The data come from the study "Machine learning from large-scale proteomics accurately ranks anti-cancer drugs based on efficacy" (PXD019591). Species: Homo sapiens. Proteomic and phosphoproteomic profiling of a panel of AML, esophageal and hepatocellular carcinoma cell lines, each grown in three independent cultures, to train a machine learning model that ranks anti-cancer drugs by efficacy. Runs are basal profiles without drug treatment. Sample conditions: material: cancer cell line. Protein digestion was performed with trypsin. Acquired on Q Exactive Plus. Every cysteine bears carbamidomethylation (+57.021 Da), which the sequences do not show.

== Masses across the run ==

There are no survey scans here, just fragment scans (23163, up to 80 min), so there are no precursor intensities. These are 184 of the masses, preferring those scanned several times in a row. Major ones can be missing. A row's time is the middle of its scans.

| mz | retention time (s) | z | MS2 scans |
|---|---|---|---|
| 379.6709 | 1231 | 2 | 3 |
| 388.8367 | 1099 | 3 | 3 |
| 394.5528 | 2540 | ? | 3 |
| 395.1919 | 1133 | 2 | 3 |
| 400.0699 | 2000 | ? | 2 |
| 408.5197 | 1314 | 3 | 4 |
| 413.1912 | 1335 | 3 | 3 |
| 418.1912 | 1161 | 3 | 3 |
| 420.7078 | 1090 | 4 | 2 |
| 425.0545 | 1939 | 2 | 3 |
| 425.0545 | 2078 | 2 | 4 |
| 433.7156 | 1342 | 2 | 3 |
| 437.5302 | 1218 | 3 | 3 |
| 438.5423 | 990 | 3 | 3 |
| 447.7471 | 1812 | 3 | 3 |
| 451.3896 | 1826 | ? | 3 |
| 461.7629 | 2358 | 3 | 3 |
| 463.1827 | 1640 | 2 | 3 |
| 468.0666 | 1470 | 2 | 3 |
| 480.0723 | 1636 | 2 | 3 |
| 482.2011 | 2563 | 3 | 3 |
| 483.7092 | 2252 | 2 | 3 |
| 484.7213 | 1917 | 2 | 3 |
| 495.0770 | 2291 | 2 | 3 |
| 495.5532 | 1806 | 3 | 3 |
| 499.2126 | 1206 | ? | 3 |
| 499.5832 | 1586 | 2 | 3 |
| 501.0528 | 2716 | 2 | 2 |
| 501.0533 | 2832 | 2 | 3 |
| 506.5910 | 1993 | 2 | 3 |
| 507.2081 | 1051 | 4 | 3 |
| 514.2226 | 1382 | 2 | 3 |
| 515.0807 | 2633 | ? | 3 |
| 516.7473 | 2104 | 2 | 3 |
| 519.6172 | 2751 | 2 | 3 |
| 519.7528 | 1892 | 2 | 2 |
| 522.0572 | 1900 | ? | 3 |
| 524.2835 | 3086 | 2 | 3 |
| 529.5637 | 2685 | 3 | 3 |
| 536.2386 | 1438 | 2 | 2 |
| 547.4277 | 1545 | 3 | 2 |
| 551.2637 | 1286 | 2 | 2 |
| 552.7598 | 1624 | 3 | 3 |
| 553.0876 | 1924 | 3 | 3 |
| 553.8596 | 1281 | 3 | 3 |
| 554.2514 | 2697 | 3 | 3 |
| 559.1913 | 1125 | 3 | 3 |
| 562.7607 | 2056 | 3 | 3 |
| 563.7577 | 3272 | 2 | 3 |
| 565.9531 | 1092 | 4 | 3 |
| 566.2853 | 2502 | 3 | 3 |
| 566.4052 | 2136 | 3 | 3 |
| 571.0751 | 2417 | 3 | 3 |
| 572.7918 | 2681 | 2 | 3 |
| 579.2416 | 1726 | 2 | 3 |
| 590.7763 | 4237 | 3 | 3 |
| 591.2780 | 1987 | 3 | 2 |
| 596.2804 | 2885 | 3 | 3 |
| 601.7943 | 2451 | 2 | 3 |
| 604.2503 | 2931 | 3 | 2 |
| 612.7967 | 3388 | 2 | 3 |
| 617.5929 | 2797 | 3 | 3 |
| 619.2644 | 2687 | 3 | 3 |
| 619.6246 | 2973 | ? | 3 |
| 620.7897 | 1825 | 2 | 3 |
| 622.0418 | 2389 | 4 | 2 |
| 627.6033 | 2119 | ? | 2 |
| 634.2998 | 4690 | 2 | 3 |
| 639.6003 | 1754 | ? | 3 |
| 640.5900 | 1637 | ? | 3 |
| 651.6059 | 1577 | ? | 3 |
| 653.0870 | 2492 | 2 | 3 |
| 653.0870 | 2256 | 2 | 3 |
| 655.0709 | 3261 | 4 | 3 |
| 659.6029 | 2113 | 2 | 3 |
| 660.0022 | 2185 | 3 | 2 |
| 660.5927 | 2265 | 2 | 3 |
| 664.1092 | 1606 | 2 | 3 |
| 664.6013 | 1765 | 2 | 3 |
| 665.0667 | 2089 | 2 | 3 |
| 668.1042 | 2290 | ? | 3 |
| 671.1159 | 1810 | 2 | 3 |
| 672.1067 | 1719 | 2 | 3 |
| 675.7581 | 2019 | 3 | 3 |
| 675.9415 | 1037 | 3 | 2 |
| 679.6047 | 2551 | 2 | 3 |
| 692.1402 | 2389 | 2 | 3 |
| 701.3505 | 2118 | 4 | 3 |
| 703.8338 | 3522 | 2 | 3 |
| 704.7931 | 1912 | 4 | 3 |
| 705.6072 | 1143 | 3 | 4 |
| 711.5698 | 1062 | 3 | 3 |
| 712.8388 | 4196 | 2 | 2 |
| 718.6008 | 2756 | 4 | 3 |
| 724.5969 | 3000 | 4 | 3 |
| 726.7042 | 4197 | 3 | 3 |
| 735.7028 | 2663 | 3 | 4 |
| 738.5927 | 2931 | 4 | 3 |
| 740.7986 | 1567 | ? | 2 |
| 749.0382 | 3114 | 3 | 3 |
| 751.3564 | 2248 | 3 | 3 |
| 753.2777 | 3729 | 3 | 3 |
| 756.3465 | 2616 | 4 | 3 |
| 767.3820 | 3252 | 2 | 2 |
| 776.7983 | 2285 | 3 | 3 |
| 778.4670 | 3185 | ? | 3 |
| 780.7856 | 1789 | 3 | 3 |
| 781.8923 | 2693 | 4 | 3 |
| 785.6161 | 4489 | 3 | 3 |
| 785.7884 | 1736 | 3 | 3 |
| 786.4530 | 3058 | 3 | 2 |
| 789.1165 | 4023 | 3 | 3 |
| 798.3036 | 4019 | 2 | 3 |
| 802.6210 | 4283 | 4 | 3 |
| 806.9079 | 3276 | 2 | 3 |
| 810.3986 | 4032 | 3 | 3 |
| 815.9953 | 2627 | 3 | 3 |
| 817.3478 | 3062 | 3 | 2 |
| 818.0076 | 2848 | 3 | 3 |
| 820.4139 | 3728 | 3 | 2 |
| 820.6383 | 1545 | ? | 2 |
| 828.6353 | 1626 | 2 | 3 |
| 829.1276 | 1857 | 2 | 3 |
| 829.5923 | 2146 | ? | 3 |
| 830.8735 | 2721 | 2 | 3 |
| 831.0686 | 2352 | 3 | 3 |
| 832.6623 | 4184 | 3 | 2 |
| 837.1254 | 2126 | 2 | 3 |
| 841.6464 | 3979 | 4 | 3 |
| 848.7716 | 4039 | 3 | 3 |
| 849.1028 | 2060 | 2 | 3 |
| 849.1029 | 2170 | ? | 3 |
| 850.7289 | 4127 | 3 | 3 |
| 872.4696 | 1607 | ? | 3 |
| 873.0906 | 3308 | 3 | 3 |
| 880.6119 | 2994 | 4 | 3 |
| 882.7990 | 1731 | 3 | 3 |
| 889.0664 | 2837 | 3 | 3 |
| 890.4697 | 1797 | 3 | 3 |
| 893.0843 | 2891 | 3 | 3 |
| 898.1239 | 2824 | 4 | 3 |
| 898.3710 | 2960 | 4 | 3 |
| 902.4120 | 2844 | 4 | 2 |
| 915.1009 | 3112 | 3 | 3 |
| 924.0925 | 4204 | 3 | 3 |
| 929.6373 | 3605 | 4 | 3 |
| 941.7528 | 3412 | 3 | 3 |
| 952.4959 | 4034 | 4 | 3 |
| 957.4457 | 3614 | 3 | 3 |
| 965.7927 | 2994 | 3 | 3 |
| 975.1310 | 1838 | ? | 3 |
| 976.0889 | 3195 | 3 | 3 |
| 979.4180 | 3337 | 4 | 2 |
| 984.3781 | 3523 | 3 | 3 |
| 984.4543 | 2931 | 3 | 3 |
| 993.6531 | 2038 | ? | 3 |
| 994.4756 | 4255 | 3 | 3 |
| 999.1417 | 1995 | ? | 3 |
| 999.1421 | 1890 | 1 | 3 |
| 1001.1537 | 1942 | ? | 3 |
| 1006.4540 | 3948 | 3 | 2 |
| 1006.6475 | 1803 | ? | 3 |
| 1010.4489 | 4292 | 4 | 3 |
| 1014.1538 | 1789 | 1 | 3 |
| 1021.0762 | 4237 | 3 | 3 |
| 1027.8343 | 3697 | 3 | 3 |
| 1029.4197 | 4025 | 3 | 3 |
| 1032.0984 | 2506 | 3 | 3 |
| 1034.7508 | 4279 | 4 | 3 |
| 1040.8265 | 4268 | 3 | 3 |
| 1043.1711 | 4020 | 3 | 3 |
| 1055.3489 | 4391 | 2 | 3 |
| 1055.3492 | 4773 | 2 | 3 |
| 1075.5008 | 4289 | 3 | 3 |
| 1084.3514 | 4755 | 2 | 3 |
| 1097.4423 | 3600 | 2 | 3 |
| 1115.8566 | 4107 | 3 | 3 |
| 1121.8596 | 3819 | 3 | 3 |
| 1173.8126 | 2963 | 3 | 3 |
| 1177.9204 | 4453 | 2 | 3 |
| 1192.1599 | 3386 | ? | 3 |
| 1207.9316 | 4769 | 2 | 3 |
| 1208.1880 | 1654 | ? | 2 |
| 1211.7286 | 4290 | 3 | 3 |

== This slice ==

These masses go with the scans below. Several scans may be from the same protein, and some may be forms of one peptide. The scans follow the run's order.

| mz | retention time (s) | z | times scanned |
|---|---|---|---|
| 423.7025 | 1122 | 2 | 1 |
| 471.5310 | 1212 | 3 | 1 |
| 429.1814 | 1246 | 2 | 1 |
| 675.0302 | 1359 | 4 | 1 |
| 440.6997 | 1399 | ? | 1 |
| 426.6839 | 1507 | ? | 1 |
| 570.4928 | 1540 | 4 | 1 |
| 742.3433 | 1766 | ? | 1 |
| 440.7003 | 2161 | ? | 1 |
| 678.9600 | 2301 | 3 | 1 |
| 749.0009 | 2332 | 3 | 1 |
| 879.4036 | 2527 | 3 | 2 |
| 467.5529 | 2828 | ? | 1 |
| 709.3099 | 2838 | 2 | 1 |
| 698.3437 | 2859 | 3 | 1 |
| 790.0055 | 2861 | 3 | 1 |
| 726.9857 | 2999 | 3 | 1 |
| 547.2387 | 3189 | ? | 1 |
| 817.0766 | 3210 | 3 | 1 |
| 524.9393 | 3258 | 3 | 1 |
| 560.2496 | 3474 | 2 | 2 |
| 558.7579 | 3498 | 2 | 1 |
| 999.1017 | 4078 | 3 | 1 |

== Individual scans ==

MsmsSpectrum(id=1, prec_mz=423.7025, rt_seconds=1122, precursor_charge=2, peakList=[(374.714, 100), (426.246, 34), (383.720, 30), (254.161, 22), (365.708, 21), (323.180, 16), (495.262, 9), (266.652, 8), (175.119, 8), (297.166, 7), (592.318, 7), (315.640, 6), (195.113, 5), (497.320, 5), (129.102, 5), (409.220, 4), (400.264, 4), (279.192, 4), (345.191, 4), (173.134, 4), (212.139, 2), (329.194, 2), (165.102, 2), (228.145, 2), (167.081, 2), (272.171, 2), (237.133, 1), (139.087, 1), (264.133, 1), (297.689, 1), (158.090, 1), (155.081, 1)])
Ions assigned: 175.119 = y_1 +R; 272.171 = y_2 +P; 329.194 = y_3 +G; 426.246 = y_4 +P; 254.161 = b_2 +RP; 158.090 = y_1-NH3; 409.220 = y_4-NH3; 495.262 = y_5-H3PO4; 592.318 = y_6-H3PO4; 237.133 = b_2-NH3; 323.180 = b_3-H3PO4; 374.714 = parent-H3PO4^2+; 155.081 = int(PG)
First choice: RPS(+79.97)PGPR (99%)
From: Katanin p60 ATPase-containing subunit A1 (KATNA1, O75449)

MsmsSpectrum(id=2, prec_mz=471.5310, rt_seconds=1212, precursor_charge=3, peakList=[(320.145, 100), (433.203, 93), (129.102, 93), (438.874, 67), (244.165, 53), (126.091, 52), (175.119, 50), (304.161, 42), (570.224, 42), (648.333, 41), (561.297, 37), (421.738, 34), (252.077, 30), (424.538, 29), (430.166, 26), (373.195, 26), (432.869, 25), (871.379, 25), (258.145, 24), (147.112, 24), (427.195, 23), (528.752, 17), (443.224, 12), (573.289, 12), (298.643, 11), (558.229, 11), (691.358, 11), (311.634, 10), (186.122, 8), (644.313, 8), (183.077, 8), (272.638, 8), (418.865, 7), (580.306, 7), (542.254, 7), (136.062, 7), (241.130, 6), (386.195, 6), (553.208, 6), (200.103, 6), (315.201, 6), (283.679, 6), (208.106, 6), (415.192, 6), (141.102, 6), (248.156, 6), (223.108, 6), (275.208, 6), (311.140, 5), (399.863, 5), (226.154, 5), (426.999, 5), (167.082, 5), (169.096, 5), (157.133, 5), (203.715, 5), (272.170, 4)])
Ions assigned: no ion series assigned
First choice: no reliable match

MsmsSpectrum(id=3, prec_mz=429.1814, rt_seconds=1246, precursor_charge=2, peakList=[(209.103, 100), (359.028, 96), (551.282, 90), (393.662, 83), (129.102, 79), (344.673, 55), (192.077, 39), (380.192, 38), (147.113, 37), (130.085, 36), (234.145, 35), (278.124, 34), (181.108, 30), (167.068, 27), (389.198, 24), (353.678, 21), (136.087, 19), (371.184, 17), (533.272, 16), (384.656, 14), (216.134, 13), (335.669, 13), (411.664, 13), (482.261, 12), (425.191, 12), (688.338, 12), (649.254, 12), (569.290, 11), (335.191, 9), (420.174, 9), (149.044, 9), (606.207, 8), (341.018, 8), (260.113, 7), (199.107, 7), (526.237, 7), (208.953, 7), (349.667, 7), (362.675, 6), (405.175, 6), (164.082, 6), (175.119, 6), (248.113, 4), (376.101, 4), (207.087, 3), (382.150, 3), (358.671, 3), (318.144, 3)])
Ions assigned: 147.113 = y_1 +K; 234.145 = y_2 +S; 335.191 = y_3 +T; 482.261 = y_4 +F; 649.254 = y_5 +S(+79.97); 393.662 = y_6^2+ +H; 209.103 = b_2 +AH; 376.101 = b_3 +S(+79.97); 129.102 = y_1-H2O; 130.085 = y_1-NH3; 216.134 = y_2-H2O; 551.282 = y_5-H3PO4; 688.338 = y_6-H3PO4; 344.673 = y_6-H3PO4^2+; 384.656 = y_6-H2O^2+; 278.124 = b_3-H3PO4; 425.191 = b_4-H3PO4; 526.237 = b_5-H3PO4; 606.207 = b_5-H2O; 181.108 = a_2; 380.192 = parent-H3PO4^2+; 420.174 = parent-H2O^2+
First choice: AHS(+79.97)FTSK (99%)
From: SH3 domain-binding protein 2 (SH3BP2, P78314)

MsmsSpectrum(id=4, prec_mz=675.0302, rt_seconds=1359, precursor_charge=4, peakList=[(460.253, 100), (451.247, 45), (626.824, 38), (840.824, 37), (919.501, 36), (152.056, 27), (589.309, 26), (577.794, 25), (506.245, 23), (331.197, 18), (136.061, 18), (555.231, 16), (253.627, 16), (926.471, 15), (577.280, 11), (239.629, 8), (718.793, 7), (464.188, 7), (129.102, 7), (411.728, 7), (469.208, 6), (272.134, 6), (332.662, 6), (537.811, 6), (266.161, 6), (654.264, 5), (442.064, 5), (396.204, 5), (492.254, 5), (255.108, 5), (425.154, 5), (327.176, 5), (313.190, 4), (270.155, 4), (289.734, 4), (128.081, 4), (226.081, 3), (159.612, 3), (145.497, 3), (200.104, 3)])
Ions assigned: 331.197 = y_3 +PSK; 411.728 = y_7^2+; 919.501 = y_8 +P; 460.253 = y_8^2+; 272.134 = b_2 +DR; 506.245 = b_4 +PH; 253.627 = b_4^2+; 577.280 = b_5 +A; 332.662 = b_6^2+ +S; 469.208 = b_9^2+ +GTD; 555.231 = b_11^2+ +GD; 129.102 = y_1-H2O; 313.190 = y_3-H2O; 451.247 = y_8-H2O^2+; 255.108 = b_2-NH3; 654.264 = b_13-H3PO4^2+; 718.793 = b_14-H3PO4^2+; 840.824 = b_16-H3PO4^2+; 266.161 = int(HK); 492.254 = int(PEHK); 589.309 = int(PPEHK)
First choice: DRPHASGTDGDES(+79.97)EEDPPEHKPSK (85%)
From: Trimethylguanosine synthase (TGS1, Q96RS0)

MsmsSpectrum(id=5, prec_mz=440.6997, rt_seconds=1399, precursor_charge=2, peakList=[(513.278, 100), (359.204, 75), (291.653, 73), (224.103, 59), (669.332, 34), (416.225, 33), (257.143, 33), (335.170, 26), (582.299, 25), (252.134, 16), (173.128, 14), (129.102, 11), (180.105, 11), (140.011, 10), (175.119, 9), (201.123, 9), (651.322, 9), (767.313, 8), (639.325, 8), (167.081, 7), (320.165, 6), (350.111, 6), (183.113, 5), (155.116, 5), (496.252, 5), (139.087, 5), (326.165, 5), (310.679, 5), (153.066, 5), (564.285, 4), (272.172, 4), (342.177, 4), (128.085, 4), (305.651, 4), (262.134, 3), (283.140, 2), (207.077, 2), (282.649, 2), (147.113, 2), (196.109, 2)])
Ions assigned: 175.119 = y_1 +R; 359.204 = y_3 +PS; 416.225 = y_4 +G; 513.278 = y_5 +P; 257.143 = y_5^2+; 767.313 = y_7 +SS(+79.97); 201.123 = b_2 +LS; 342.177 = y_3-NH3; 496.252 = y_5-NH3; 582.299 = y_6-H3PO4; 291.653 = y_6-H3PO4^2+; 669.332 = y_7-H3PO4; 335.170 = y_7-H3PO4^2+; 183.113 = b_2-H2O; 350.111 = b_3-H2O; 173.128 = a_2; 252.134 = int(PGP)
First choice: LSS(+79.97)PGPSR (99%)
From: Thioredoxin reductase 3 (TXNRD3, Q86VQ6)

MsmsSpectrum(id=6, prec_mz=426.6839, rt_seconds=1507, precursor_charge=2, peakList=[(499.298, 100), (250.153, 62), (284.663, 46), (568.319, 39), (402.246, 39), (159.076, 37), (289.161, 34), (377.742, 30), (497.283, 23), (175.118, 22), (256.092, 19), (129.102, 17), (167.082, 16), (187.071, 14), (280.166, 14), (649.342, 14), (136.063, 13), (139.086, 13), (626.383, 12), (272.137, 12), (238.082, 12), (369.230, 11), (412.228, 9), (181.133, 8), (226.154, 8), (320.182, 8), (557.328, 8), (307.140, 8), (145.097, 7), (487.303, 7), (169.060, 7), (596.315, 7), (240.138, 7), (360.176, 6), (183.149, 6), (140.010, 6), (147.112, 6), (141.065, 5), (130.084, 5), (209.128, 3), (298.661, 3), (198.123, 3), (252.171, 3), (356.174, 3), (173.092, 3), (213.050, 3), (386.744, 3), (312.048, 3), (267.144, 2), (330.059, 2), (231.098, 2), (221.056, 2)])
Ions assigned: 175.118 = y_1 +R; 289.161 = y_2 +N; 402.246 = y_3 +I; 499.298 = y_4 +P; 250.153 = y_4^2+; 187.071 = b_2 +DA; 272.137 = y_2-NH3; 568.319 = y_5-H3PO4; 284.663 = y_5-H3PO4^2+; 320.182 = y_6-H3PO4^2+; 169.060 = b_2-H2O; 256.092 = b_3-H3PO4; 159.076 = a_2
First choice: DAS(+79.97)PINR (99%)
From: Serine/threonine-protein kinase PRP4 homolog (PRP4K, Q13523)

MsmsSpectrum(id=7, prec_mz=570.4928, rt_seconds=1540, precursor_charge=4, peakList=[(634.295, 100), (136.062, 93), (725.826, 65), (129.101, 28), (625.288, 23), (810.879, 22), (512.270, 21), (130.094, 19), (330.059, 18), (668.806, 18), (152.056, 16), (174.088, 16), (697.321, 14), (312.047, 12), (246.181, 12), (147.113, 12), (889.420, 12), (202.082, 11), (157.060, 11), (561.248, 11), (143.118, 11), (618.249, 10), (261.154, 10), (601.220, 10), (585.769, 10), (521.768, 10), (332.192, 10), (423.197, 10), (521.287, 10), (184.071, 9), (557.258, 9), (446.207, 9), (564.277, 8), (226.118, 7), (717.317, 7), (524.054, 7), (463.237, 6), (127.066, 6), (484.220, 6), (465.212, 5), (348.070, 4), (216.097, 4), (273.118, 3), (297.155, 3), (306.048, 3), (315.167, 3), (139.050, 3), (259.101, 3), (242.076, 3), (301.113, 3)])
Ions assigned: 147.113 = y_1 +K; 261.154 = y_2 +N; 332.192 = y_3 +A; 463.237 = y_4 +M; 564.277 = y_5 +T; 889.420 = y_8 +SHT; 557.258 = y_10^2+ +SH; 585.769 = y_11^2+ +G; 634.295 = y_12^2+ +P; 423.197 = y_12^3+; 202.082 = b_2 +NS; 259.101 = b_3 +G; 618.249 = b_7; 129.101 = y_1-H2O; 315.167 = y_3-NH3; 446.207 = y_4-NH3; 625.288 = y_12-H2O^2+; 668.806 = y_13-H3PO4^2+; 697.321 = y_14-H3PO4^2+; 725.826 = y_15-H3PO4^2+; 810.879 = y_17-H3PO4^2+; 184.071 = b_2-H2O; 242.076 = b_3-NH3; 601.220 = b_7-NH3; 174.088 = a_2; 216.097 = int(SQ); 273.118 = int(SQG)
First choice: NSGSSQGLGGS(+79.97)PGSHSHTTMANK (99%)
From: SH3 domain-binding protein 1 (SH3BP1, Q9Y3L3) (or a close relative)

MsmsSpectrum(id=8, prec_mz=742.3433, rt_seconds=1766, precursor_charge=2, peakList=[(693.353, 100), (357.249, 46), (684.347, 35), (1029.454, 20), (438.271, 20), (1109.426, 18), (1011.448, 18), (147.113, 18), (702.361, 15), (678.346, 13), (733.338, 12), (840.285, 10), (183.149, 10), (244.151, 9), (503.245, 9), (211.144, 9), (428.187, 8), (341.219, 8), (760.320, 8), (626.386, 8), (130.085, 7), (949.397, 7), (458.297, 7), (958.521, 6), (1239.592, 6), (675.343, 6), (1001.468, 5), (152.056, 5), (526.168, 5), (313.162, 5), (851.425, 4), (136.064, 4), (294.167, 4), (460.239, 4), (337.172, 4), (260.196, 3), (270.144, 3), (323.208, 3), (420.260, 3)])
Ions assigned: 147.113 = y_1 +K; 260.196 = y_2 +L; 357.249 = y_3 +P; 458.297 = y_4 +T; 626.386 = y_6 +PA; 958.521 = y_10; 526.168 = b_4; 130.085 = y_1-NH3; 313.162 = b_3-H3PO4; 428.187 = b_4-H3PO4; 760.320 = b_8-H3PO4; 840.285 = b_8-H2O; 1029.454 = b_11-H3PO4; 1109.426 = b_11-H2O; 1239.592 = b_13-H3PO4; 693.353 = parent-H3PO4^2+; 733.338 = parent-H2O^2+; 183.149 = int(PL-CO); 211.144 = int(PL); 270.144 = int(PAT)
First choice: RS(+79.97)SDTSGSPATPLK (50%); else RSS(+79.97)DTSGSPATPLK (45%)
Positional isomers that this scan does not fully resolve.
From: Amyloid beta A4 precursor protein-binding family B member 1-interacting protein (APBB1IP, Q7Z5R6)

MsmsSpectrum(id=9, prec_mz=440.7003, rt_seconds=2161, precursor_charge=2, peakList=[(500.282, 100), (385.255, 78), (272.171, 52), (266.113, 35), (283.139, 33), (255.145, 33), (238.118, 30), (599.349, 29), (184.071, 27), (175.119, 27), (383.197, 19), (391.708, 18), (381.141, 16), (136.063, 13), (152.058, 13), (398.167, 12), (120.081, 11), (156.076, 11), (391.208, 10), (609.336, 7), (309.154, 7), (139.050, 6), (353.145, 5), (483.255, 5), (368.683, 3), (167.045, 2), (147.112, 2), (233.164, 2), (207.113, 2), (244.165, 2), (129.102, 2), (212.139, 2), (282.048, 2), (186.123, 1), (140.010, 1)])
Ions assigned: 175.119 = y_1 +R; 272.171 = y_2 +P; 385.255 = y_3 +I; 500.282 = y_4 +D; 599.349 = y_5 +V; 282.048 = b_2 +S(+79.97)N; 255.145 = y_2-NH3; 483.255 = y_4-NH3; 184.071 = b_2-H3PO4; 283.139 = b_3-H3PO4; 398.167 = b_4-H3PO4; 140.010 = a_1; 391.708 = parent-H3PO4^2+
First choice: S(+79.97)NVDIPR (99%)
From: Membrane-associated phosphatidylinositol transfer protein 2 (PITPNM2, Q9BZ72)

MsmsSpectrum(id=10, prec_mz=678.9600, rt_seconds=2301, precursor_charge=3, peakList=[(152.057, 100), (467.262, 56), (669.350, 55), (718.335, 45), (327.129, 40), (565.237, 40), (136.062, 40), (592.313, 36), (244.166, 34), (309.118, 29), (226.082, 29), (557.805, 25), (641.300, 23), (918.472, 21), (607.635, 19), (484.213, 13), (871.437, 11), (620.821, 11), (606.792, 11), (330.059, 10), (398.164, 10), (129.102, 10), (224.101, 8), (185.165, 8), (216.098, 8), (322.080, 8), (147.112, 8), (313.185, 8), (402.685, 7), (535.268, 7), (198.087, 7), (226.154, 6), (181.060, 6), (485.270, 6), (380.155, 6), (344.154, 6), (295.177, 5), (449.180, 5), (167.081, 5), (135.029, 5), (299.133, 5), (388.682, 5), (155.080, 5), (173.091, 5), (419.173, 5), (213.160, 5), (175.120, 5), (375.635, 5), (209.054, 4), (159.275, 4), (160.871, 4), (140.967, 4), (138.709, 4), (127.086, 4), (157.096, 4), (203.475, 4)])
Ions assigned: no ion series assigned
First choice: no confident match

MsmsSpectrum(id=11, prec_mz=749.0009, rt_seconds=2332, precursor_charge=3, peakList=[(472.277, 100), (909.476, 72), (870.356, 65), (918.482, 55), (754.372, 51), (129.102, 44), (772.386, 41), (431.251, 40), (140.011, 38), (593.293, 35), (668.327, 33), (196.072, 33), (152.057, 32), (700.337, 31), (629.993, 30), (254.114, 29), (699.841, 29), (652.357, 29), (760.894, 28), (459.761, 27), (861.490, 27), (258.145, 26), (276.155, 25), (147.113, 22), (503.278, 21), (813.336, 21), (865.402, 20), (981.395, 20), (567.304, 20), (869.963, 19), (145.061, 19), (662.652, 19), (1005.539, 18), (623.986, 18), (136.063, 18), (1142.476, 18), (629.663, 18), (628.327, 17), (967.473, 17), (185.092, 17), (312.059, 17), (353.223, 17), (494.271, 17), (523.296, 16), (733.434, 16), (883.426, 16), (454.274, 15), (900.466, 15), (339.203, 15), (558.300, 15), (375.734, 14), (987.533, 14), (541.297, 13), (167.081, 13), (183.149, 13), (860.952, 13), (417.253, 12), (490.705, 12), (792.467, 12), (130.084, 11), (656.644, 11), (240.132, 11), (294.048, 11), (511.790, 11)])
Ions assigned: 147.113 = y_1 +K; 276.155 = y_2 +E; 472.277 = y_4 +PV; 813.336 = y_7 +SSS(+79.97); 870.356 = y_8 +G; 1142.476 = y_11 +GSQ; 967.473 = y_18^2+; 145.061 = b_2 +GS; 312.059 = b_3 +S(+79.97); 129.102 = y_1-H2O; 130.084 = y_1-NH3; 258.145 = y_2-H2O; 541.297 = y_5-H3PO4; 628.327 = y_6-H3PO4; 772.386 = y_8-H3PO4; 981.395 = y_9-NH3; 490.705 = y_9-H2O^2+; 869.963 = y_17-H3PO4^2+; 918.482 = y_18-H3PO4^2+; 294.048 = b_3-H2O; 1005.539 = b_10-H3PO4; 503.278 = b_10-H3PO4^2+; 339.203 = int(PIQ); 454.274 = int(PSIR)
First choice: GSS(+79.97)PSIRPIQGSQGSSS(+79.97)PVEK (90%)
From: Ubiquitin carboxyl-terminal hydrolase BAP1 (BAP1, Q92560)

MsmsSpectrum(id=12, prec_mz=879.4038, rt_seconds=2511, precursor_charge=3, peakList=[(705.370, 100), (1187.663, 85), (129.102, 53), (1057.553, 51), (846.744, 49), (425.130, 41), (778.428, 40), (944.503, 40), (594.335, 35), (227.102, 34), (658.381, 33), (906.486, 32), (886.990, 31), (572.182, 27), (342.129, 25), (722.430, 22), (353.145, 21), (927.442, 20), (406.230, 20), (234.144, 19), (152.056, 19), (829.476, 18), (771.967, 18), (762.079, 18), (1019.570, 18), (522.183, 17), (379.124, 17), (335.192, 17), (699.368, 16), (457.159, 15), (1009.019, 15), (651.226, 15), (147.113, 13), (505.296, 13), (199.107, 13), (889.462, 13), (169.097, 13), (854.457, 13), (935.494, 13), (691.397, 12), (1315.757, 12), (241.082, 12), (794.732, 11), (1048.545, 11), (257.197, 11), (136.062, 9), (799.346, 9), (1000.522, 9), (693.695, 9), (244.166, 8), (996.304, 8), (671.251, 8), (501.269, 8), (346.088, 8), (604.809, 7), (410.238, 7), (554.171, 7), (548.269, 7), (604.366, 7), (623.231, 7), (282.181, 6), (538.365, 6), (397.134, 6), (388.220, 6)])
Ions assigned: 147.113 = y_1 +K; 234.144 = y_2 +S; 335.192 = y_3 +T; 406.230 = y_4 +A; 505.296 = y_5 +V; 604.366 = y_6 +V; 691.397 = y_7 +S; 778.428 = y_8 +S; 906.486 = y_9 +Q; 1019.570 = y_10 +L; 1187.663 = y_12 +PA; 594.335 = y_12^2+; 1315.757 = y_13 +K; 658.381 = y_13^2+; 722.430 = y_14^2+ +K; 771.967 = y_15^2+ +V; 829.476 = y_16^2+ +D; 886.990 = y_17^2+ +D; 944.503 = y_18^2+ +D; 1009.019 = y_19^2+ +E; 1057.553 = y_20^2+ +P; 241.082 = b_2 +(-17.03)-QE; 129.102 = y_1-H2O; 388.220 = y_4-H2O; 889.462 = y_9-NH3; 935.494 = y_18-H2O^2+; 1048.545 = y_20-H2O^2+; 425.130 = b_4-H3PO4; 522.183 = b_5-H3PO4; 651.226 = b_6-H3PO4; 996.304 = b_9-H3PO4; 846.744 = parent-H3PO4^3+; 169.097 = int(PA); 199.107 = int(PE-CO); 227.102 = int(PE); 257.197 = int(KK); 282.181 = int(PAL); 342.129 = int(DPE); 346.088 = int(DDD); 410.238 = int(PALQ); 457.159 = int(DPED); 572.182 = int(PEDDD); 671.251 = int(PEDDDV)
First choice: (-17.03)-QES(+79.97)DPEDDDVKKPALQSSVVATSK (99%)
From: Pinin (PNN, Q9H307)

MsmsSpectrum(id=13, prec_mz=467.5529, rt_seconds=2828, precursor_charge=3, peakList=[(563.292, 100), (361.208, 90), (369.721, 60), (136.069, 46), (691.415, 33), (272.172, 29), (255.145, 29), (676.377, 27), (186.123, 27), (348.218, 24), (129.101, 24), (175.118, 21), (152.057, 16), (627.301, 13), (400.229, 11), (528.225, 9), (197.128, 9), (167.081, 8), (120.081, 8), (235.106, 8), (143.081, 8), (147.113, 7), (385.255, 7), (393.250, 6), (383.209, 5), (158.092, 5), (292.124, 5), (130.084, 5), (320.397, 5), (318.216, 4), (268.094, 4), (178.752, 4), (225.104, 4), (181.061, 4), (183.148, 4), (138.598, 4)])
Ions assigned: 175.118 = y_1 +R; 272.172 = y_2 +P; 400.229 = y_3 +Q; 563.292 = y_4 +Y; 676.377 = y_5 +I; 158.092 = y_1-NH3; 255.145 = y_2-NH3; 528.225 = b_5-H3PO4; 627.301 = b_6-H3PO4
First choice: IDS(+79.97)TEVIYQPR (55%); else IDST(+79.97)EVIYQPR (45%)
Positional isomers that this scan does not fully resolve.
From: Serine/threonine-protein kinase STK11 (STK11, Q15831)

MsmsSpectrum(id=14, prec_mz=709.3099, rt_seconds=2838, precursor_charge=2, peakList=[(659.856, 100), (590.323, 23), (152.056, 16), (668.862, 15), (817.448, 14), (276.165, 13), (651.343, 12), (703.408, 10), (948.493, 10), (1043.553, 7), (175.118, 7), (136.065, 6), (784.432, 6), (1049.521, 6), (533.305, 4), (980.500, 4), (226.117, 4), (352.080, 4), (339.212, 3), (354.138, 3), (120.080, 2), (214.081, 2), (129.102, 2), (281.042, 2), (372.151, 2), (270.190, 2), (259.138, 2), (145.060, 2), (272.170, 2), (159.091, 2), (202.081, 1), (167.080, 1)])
Ions assigned: 175.118 = y_1 +R; 276.165 = y_2 +T; 533.305 = y_5 +GSL; 590.323 = y_6 +G; 703.408 = y_7 +L; 817.448 = y_8 +N; 948.493 = y_9 +M; 145.060 = b_2 +SG; 259.138 = y_2-NH3; 214.081 = b_3-H3PO4; 372.151 = b_5-H3PO4; 202.081 = int(GGS)
First choice: SGS(+79.97)GTMNLGGSLTR (90%); else S(+79.97)GSGTMNLGGSLTR (5%)
Positional isomers that this scan does not fully resolve.
From: F-actin-capping protein subunit beta (CAPZB, P47756)

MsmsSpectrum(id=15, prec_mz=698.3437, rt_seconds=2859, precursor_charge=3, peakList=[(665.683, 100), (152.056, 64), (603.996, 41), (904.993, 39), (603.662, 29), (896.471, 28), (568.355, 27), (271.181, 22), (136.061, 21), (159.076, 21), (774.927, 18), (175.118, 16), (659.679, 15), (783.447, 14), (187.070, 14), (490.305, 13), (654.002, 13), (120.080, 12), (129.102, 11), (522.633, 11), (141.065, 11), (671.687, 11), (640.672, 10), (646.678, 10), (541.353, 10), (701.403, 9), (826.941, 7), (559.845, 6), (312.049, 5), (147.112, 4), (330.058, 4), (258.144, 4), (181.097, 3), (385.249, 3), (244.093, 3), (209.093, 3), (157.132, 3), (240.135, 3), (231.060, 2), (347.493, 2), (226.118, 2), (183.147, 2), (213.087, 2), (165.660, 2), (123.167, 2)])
Ions assigned: 175.118 = y_1 +R; 385.249 = y_3 +PI; 541.353 = y_4 +R; 271.181 = y_4^2+; 490.305 = y_8^2+; 568.355 = y_9^2+ +R; 187.070 = b_2 +GE; 244.093 = b_3 +G; 559.845 = y_9-NH3^2+; 783.447 = y_13-H3PO4^2+; 904.993 = y_16-H3PO4^2+; 159.076 = a_2; 665.683 = parent-H3PO4^3+; 120.080 = immonium F
First choice: GEGGEFS(+79.97)VDRPIIDRPIR (90%)
From: SERPINE1 mRNA-binding protein 1 (SERBP1, Q8NC51)

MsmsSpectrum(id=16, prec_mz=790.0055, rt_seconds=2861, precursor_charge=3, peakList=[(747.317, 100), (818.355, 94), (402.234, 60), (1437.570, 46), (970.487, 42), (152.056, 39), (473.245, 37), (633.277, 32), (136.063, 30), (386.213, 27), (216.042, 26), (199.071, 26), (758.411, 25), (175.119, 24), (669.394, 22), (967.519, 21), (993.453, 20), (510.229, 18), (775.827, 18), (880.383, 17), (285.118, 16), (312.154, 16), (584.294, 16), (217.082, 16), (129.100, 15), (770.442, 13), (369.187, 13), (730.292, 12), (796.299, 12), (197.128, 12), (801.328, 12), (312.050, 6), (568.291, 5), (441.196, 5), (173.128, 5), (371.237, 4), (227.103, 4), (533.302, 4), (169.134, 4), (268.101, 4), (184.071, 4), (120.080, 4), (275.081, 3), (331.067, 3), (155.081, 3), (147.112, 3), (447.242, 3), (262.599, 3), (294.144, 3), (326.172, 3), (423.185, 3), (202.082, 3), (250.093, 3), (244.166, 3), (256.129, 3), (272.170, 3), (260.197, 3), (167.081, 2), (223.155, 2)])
Ions assigned: 175.119 = y_1 +R; 386.213 = y_3 +PN; 473.245 = y_4 +S; 633.277 = y_5 +C; 747.317 = y_6 +N; 818.355 = y_7 +A; 312.154 = b_3 +(-17.03)-QIS; 441.196 = b_4 +E; 880.383 = b_8; 993.453 = b_9 +I; 1437.570 = b_12 +YS(+79.97)N; 775.827 = b_13^2+ +L; 369.187 = y_3-NH3; 730.292 = y_6-NH3; 801.328 = y_7-NH3; 294.144 = b_3-H2O; 423.185 = b_4-H2O; 197.128 = a_2; 199.071 = int(SE-H2O); 217.082 = int(SE); 275.081 = int(NC); 331.067 = int(YS(+79.97))
First choice: (-17.03)-QISESTNHIYS(+79.97)NLANCSPNR (60%); else (-17.03)-QISESTNHIY(+79.97)SNLANCSPNR (35%)
Positional isomers that this scan does not fully resolve.
From: Mast/stem cell growth factor receptor Kit (KIT, P10721)

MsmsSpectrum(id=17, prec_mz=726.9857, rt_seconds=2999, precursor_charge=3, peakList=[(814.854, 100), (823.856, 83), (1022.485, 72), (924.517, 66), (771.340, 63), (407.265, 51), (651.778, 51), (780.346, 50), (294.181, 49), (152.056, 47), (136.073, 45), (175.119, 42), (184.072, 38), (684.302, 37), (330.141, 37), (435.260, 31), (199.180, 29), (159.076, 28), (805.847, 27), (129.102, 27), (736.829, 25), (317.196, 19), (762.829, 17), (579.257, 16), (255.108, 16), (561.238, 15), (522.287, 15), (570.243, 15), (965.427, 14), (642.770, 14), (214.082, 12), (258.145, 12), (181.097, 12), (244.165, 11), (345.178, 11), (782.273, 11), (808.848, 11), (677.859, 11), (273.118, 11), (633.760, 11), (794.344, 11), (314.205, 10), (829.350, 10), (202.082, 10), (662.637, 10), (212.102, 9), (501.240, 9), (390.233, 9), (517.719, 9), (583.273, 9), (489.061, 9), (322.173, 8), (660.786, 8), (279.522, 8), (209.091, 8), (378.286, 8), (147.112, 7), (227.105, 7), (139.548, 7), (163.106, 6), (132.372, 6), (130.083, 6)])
Ions assigned: 175.119 = y_1 +R; 782.273 = y_6; 829.350 = y_15^2+; 209.091 = b_2 +(-17.03)-QP; 322.173 = b_3 +L; 435.260 = b_4 +L; 522.287 = b_5 +S; 684.302 = y_6-H3PO4; 965.427 = y_9-H3PO4; 570.243 = y_11-H3PO4^2+; 651.778 = y_12-H3PO4^2+; 736.829 = y_14-H3PO4^2+; 780.346 = y_15-H3PO4^2+; 823.856 = y_16-H3PO4^2+; 181.097 = a_2; 294.181 = a_3; 407.265 = a_4; 258.145 = int(SGL); 314.205 = int(LLS); 345.178 = int(LSSG); 136.073 = immonium Y
First choice: (-17.03)-QPLLSSGLYSSGSHSS(+79.97)SHER (40%); else (-17.03)-QPLLSSGLYSSGSHSSS(+79.97)HER (40%); else (-17.03)-QPLLSSGLYSSGSHS(+79.97)SSHER (15%)
Positional isomers that this scan does not fully resolve.
From: Transcription factor HIVEP3 (HIVEP3, Q5T1R4)

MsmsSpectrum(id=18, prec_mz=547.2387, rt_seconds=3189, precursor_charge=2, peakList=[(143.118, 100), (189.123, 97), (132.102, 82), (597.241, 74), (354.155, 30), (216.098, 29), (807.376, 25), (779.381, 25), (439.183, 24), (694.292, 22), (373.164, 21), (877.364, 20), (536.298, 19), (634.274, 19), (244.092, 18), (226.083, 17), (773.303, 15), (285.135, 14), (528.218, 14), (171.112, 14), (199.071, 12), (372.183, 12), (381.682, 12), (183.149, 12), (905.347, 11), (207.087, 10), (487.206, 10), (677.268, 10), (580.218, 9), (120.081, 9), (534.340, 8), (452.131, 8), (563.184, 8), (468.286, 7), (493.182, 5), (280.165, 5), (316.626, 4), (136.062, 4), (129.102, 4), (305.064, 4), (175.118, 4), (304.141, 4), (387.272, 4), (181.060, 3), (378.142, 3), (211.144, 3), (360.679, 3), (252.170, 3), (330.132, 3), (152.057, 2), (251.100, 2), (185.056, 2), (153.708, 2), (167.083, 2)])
Ions assigned: 175.118 = y_1 +R; 694.292 = y_6; 216.098 = b_2 +SQ; 487.206 = b_5 +SPS; 493.182 = y_4-NH3; 677.268 = y_6-NH3; 199.071 = b_2-NH3
First choice: SQSPSPS(+79.97)PAR (30%); else SQSPS(+79.97)PSPAR (30%); else SQS(+79.97)PSPSPAR (25%)
Positional isomers that this scan does not fully resolve.
From: CLK4-associating serine/arginine rich protein (CLASRP, Q8N2M8)

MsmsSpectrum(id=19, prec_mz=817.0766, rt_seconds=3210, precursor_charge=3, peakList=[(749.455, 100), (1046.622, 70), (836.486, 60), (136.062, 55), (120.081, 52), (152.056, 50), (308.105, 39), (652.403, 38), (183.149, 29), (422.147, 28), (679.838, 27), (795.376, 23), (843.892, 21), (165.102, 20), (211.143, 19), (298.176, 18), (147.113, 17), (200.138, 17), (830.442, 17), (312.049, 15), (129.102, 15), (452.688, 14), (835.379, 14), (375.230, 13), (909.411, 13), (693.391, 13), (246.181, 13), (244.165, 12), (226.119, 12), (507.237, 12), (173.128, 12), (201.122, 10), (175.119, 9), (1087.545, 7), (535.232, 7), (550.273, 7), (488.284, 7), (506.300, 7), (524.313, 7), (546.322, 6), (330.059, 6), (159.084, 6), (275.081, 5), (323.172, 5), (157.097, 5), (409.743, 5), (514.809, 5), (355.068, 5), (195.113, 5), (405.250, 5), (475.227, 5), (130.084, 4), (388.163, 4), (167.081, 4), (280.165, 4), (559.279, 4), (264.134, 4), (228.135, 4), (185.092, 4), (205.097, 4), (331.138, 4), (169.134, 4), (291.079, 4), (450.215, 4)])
Ions assigned: 147.113 = y_1 +K; 244.165 = y_2 +P; 652.403 = y_6; 749.455 = y_7 +P; 375.230 = y_7^2+; 836.486 = y_8 +S; 1046.622 = y_10 +PL; 201.122 = b_2 +LS; 298.176 = b_3 +P; 129.102 = y_1-H2O; 130.084 = y_1-NH3; 409.743 = y_8-H2O^2+; 514.809 = y_10-H2O^2+; 280.165 = b_3-H2O; 795.376 = b_8-H3PO4; 535.232 = b_10-H2O^2+; 559.279 = b_11-H3PO4^2+; 173.128 = a_2; 157.097 = int(SP-CO); 167.081 = int(SP-H2O); 183.149 = int(PL-CO); 185.092 = int(SP); 195.113 = int(PP); 211.143 = int(PL); 226.119 = int(PQ); 323.172 = int(PPQ); 405.250 = int(PPPL); 506.300 = int(PPPLT); 120.081 = immonium F
First choice: LSPFHGSS(+79.97)PPQSTPLSPPPLTPK (40%); else LSPFHGS(+79.97)SPPQSTPLSPPPLTPK (20%); else LSPFHGSSPPQST(+79.97)PLSPPPLTPK (15%); else LSPFHGSSPPQS(+79.97)TPLSPPPLTPK (10%)
Positional isomers that this scan does not fully resolve.
From: Dedicator of cytokinesis protein 5 (DOCK5, Q9H7D0)

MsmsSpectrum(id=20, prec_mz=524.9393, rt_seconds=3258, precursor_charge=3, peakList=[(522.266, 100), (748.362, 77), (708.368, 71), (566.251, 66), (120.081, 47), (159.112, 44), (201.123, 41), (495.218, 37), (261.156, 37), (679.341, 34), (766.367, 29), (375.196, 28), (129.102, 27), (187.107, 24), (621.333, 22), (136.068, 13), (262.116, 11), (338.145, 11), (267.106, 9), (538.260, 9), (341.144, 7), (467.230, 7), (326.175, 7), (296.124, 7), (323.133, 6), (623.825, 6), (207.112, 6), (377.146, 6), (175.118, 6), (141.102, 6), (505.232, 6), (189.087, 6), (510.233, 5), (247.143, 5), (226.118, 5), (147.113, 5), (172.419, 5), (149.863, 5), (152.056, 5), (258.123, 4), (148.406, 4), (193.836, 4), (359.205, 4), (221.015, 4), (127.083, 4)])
Ions assigned: 147.113 = y_1 +K; 261.156 = y_2 +N; 375.196 = y_3 +N; 522.266 = y_4 +F; 621.333 = y_5 +V; 708.368 = y_6 +S; 495.218 = b_4; 566.251 = b_5 +A; 679.341 = b_6 +L; 766.367 = b_7 +S; 129.102 = y_1-H2O; 505.232 = y_4-NH3; 748.362 = b_7-H2O; 201.123 = a_2; 538.260 = a_5; 159.112 = int(SV-CO); 187.107 = int(SV); 247.143 = int(VF); 262.116 = int(FN); 267.106 = int(EH); 338.145 = int(EHA); 120.081 = immonium F
First choice: DIEHALSVSVFNNK (99%)
From: Torsin-1A (TOR1A, O14656)

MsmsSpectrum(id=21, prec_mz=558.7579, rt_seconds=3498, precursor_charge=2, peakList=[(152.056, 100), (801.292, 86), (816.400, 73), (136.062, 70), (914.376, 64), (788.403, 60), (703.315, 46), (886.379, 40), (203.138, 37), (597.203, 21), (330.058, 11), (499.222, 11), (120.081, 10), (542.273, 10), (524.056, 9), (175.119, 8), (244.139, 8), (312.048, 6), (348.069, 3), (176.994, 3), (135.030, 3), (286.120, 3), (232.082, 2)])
Ions assigned: 203.138 = y_2 +LA; 244.139 = b_2 +RS; 597.203 = b_5 +S(+79.97)AD; 801.292 = b_7 +FG; 914.376 = b_8 +L; 499.222 = b_5-H3PO4; 703.315 = b_7-H3PO4; 816.400 = b_8-H3PO4; 886.379 = a_8; 120.081 = immonium F
First choice: RSS(+79.97)ADFGLLA (70%); else RS(+79.97)SADFGLLA (15%)
Positional isomers that this scan does not fully resolve.
From: Exocyst complex component 3-like protein 2 (EXOC3L2, Q2M3D2)

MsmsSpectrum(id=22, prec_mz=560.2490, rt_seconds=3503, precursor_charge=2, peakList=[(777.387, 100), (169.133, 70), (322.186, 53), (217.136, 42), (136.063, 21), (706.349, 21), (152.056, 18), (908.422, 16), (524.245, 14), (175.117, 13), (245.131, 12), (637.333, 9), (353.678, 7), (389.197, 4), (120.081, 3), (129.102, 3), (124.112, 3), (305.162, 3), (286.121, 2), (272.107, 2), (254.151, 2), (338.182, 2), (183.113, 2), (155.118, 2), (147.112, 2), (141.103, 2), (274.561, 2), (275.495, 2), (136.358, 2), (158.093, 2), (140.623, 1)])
Ions assigned: 175.117 = y_1 +R; 322.186 = y_2 +F; 524.245 = y_4 +SD; 637.333 = y_5 +L; 245.131 = b_2 +LM; 158.093 = y_1-NH3; 305.162 = y_2-NH3; 706.349 = y_6-H3PO4; 353.678 = y_6-H3PO4^2+; 777.387 = y_7-H3PO4; 389.197 = y_7-H3PO4^2+; 908.422 = y_8-H3PO4; 217.136 = a_2; 120.081 = immonium F
First choice: LMAS(+79.97)LSDFR (99%)
From: Transforming growth factor beta-1-induced transcript 1 protein (TGFB1I1, O43294)

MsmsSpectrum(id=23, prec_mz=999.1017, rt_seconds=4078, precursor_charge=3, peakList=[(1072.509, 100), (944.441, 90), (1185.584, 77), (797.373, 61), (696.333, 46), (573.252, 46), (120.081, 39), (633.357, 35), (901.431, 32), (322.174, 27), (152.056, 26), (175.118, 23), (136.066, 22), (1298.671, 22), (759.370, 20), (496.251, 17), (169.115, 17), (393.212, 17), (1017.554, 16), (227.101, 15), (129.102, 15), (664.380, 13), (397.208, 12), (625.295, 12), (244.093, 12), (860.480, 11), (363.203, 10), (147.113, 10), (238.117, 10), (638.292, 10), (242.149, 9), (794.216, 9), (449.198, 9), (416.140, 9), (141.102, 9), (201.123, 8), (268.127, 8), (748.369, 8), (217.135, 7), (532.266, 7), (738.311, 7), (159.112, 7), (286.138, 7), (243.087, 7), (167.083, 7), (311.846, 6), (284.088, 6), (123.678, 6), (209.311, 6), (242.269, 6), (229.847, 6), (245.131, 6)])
Ions assigned: 175.118 = y_1 +R; 496.251 = y_4 +FSS; 625.295 = y_5 +E; 696.333 = y_6 +A; 797.373 = y_7 +T; 944.441 = y_8 +F; 1072.509 = y_9 +Q; 1185.584 = y_10 +L; 1298.671 = y_11 +L; 573.252 = b_5-H3PO4; 227.101 = int(PE); 242.149 = int(LQ); 244.093 = int(EN); 416.140 = int(NEGD); 120.081 = immonium F
First choice: KS(+79.97)PM(+15.99)MPENAENEGDALLQFTAEFSSR (45%); else KS(+79.97)PMM(+15.99)PENAENEGDALLQFTAEFSSR (45%)
Positional isomers that this scan does not fully resolve.
From: FAS-associated factor 1 (FAF1, Q9UNN5)

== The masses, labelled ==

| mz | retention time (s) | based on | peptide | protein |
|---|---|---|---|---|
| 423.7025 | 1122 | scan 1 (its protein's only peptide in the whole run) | RPS(+79.97)PGPR | KATNA1 (rests on one peptide) |
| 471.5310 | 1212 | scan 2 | unknown | - |
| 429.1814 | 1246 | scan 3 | AHS(+79.97)FTSK | SH3BP2 |
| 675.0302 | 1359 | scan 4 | DRPHASGTDGDES(+79.97)EEDPPEHKPSK | TGS1 |
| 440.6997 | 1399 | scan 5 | LSS(+79.97)PGPSR | TXNRD3 |
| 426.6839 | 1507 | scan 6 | DAS(+79.97)PINR | PRP4K |
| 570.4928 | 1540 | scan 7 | NSGSSQGLGGS(+79.97)PGSHSHTTMANK | SH3BP1 (or a close relative) |
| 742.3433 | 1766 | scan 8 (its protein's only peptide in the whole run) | RS(+79.97)SDTSGSPATPLK (site uncertain) | APBB1IP (rests on one peptide) |
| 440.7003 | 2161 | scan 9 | S(+79.97)NVDIPR | PITPNM2 |
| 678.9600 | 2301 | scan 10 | unknown | - |
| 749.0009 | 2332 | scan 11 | GSS(+79.97)PSIRPIQGSQGSSS(+79.97)PVEK | BAP1 |
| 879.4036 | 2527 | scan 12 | (-17.03)-QES(+79.97)DPEDDDVKKPALQSSVVATSK | PNN |
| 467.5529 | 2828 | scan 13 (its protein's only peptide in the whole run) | IDS(+79.97)TEVIYQPR (site uncertain) | STK11 (rests on one peptide) |
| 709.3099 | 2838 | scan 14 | SGS(+79.97)GTMNLGGSLTR (site uncertain) | CAPZB |
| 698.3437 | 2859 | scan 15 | GEGGEFS(+79.97)VDRPIIDRPIR | SERBP1 |
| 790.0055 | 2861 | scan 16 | (-17.03)-QISESTNHIYS(+79.97)NLANCSPNR (site uncertain) | KIT |
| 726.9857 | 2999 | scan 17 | (-17.03)-QPLLSSGLYSSGSHSS(+79.97)SHER (site uncertain) | HIVEP3 |
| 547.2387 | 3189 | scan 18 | SQSPSPS(+79.97)PAR (site uncertain) | CLASRP |
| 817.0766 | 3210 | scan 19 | LSPFHGSS(+79.97)PPQSTPLSPPPLTPK (site uncertain) | DOCK5 |
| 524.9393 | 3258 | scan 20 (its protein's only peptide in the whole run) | DIEHALSVSVFNNK | TOR1A (rests on one peptide) |
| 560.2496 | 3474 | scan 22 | LMAS(+79.97)LSDFR | TGFB1I1 |
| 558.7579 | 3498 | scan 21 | RSS(+79.97)ADFGLLA (site uncertain) | EXOC3L2 |
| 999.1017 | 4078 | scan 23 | KS(+79.97)PM(+15.99)MPENAENEGDALLQFTAEFSSR (site uncertain) | FAF1 |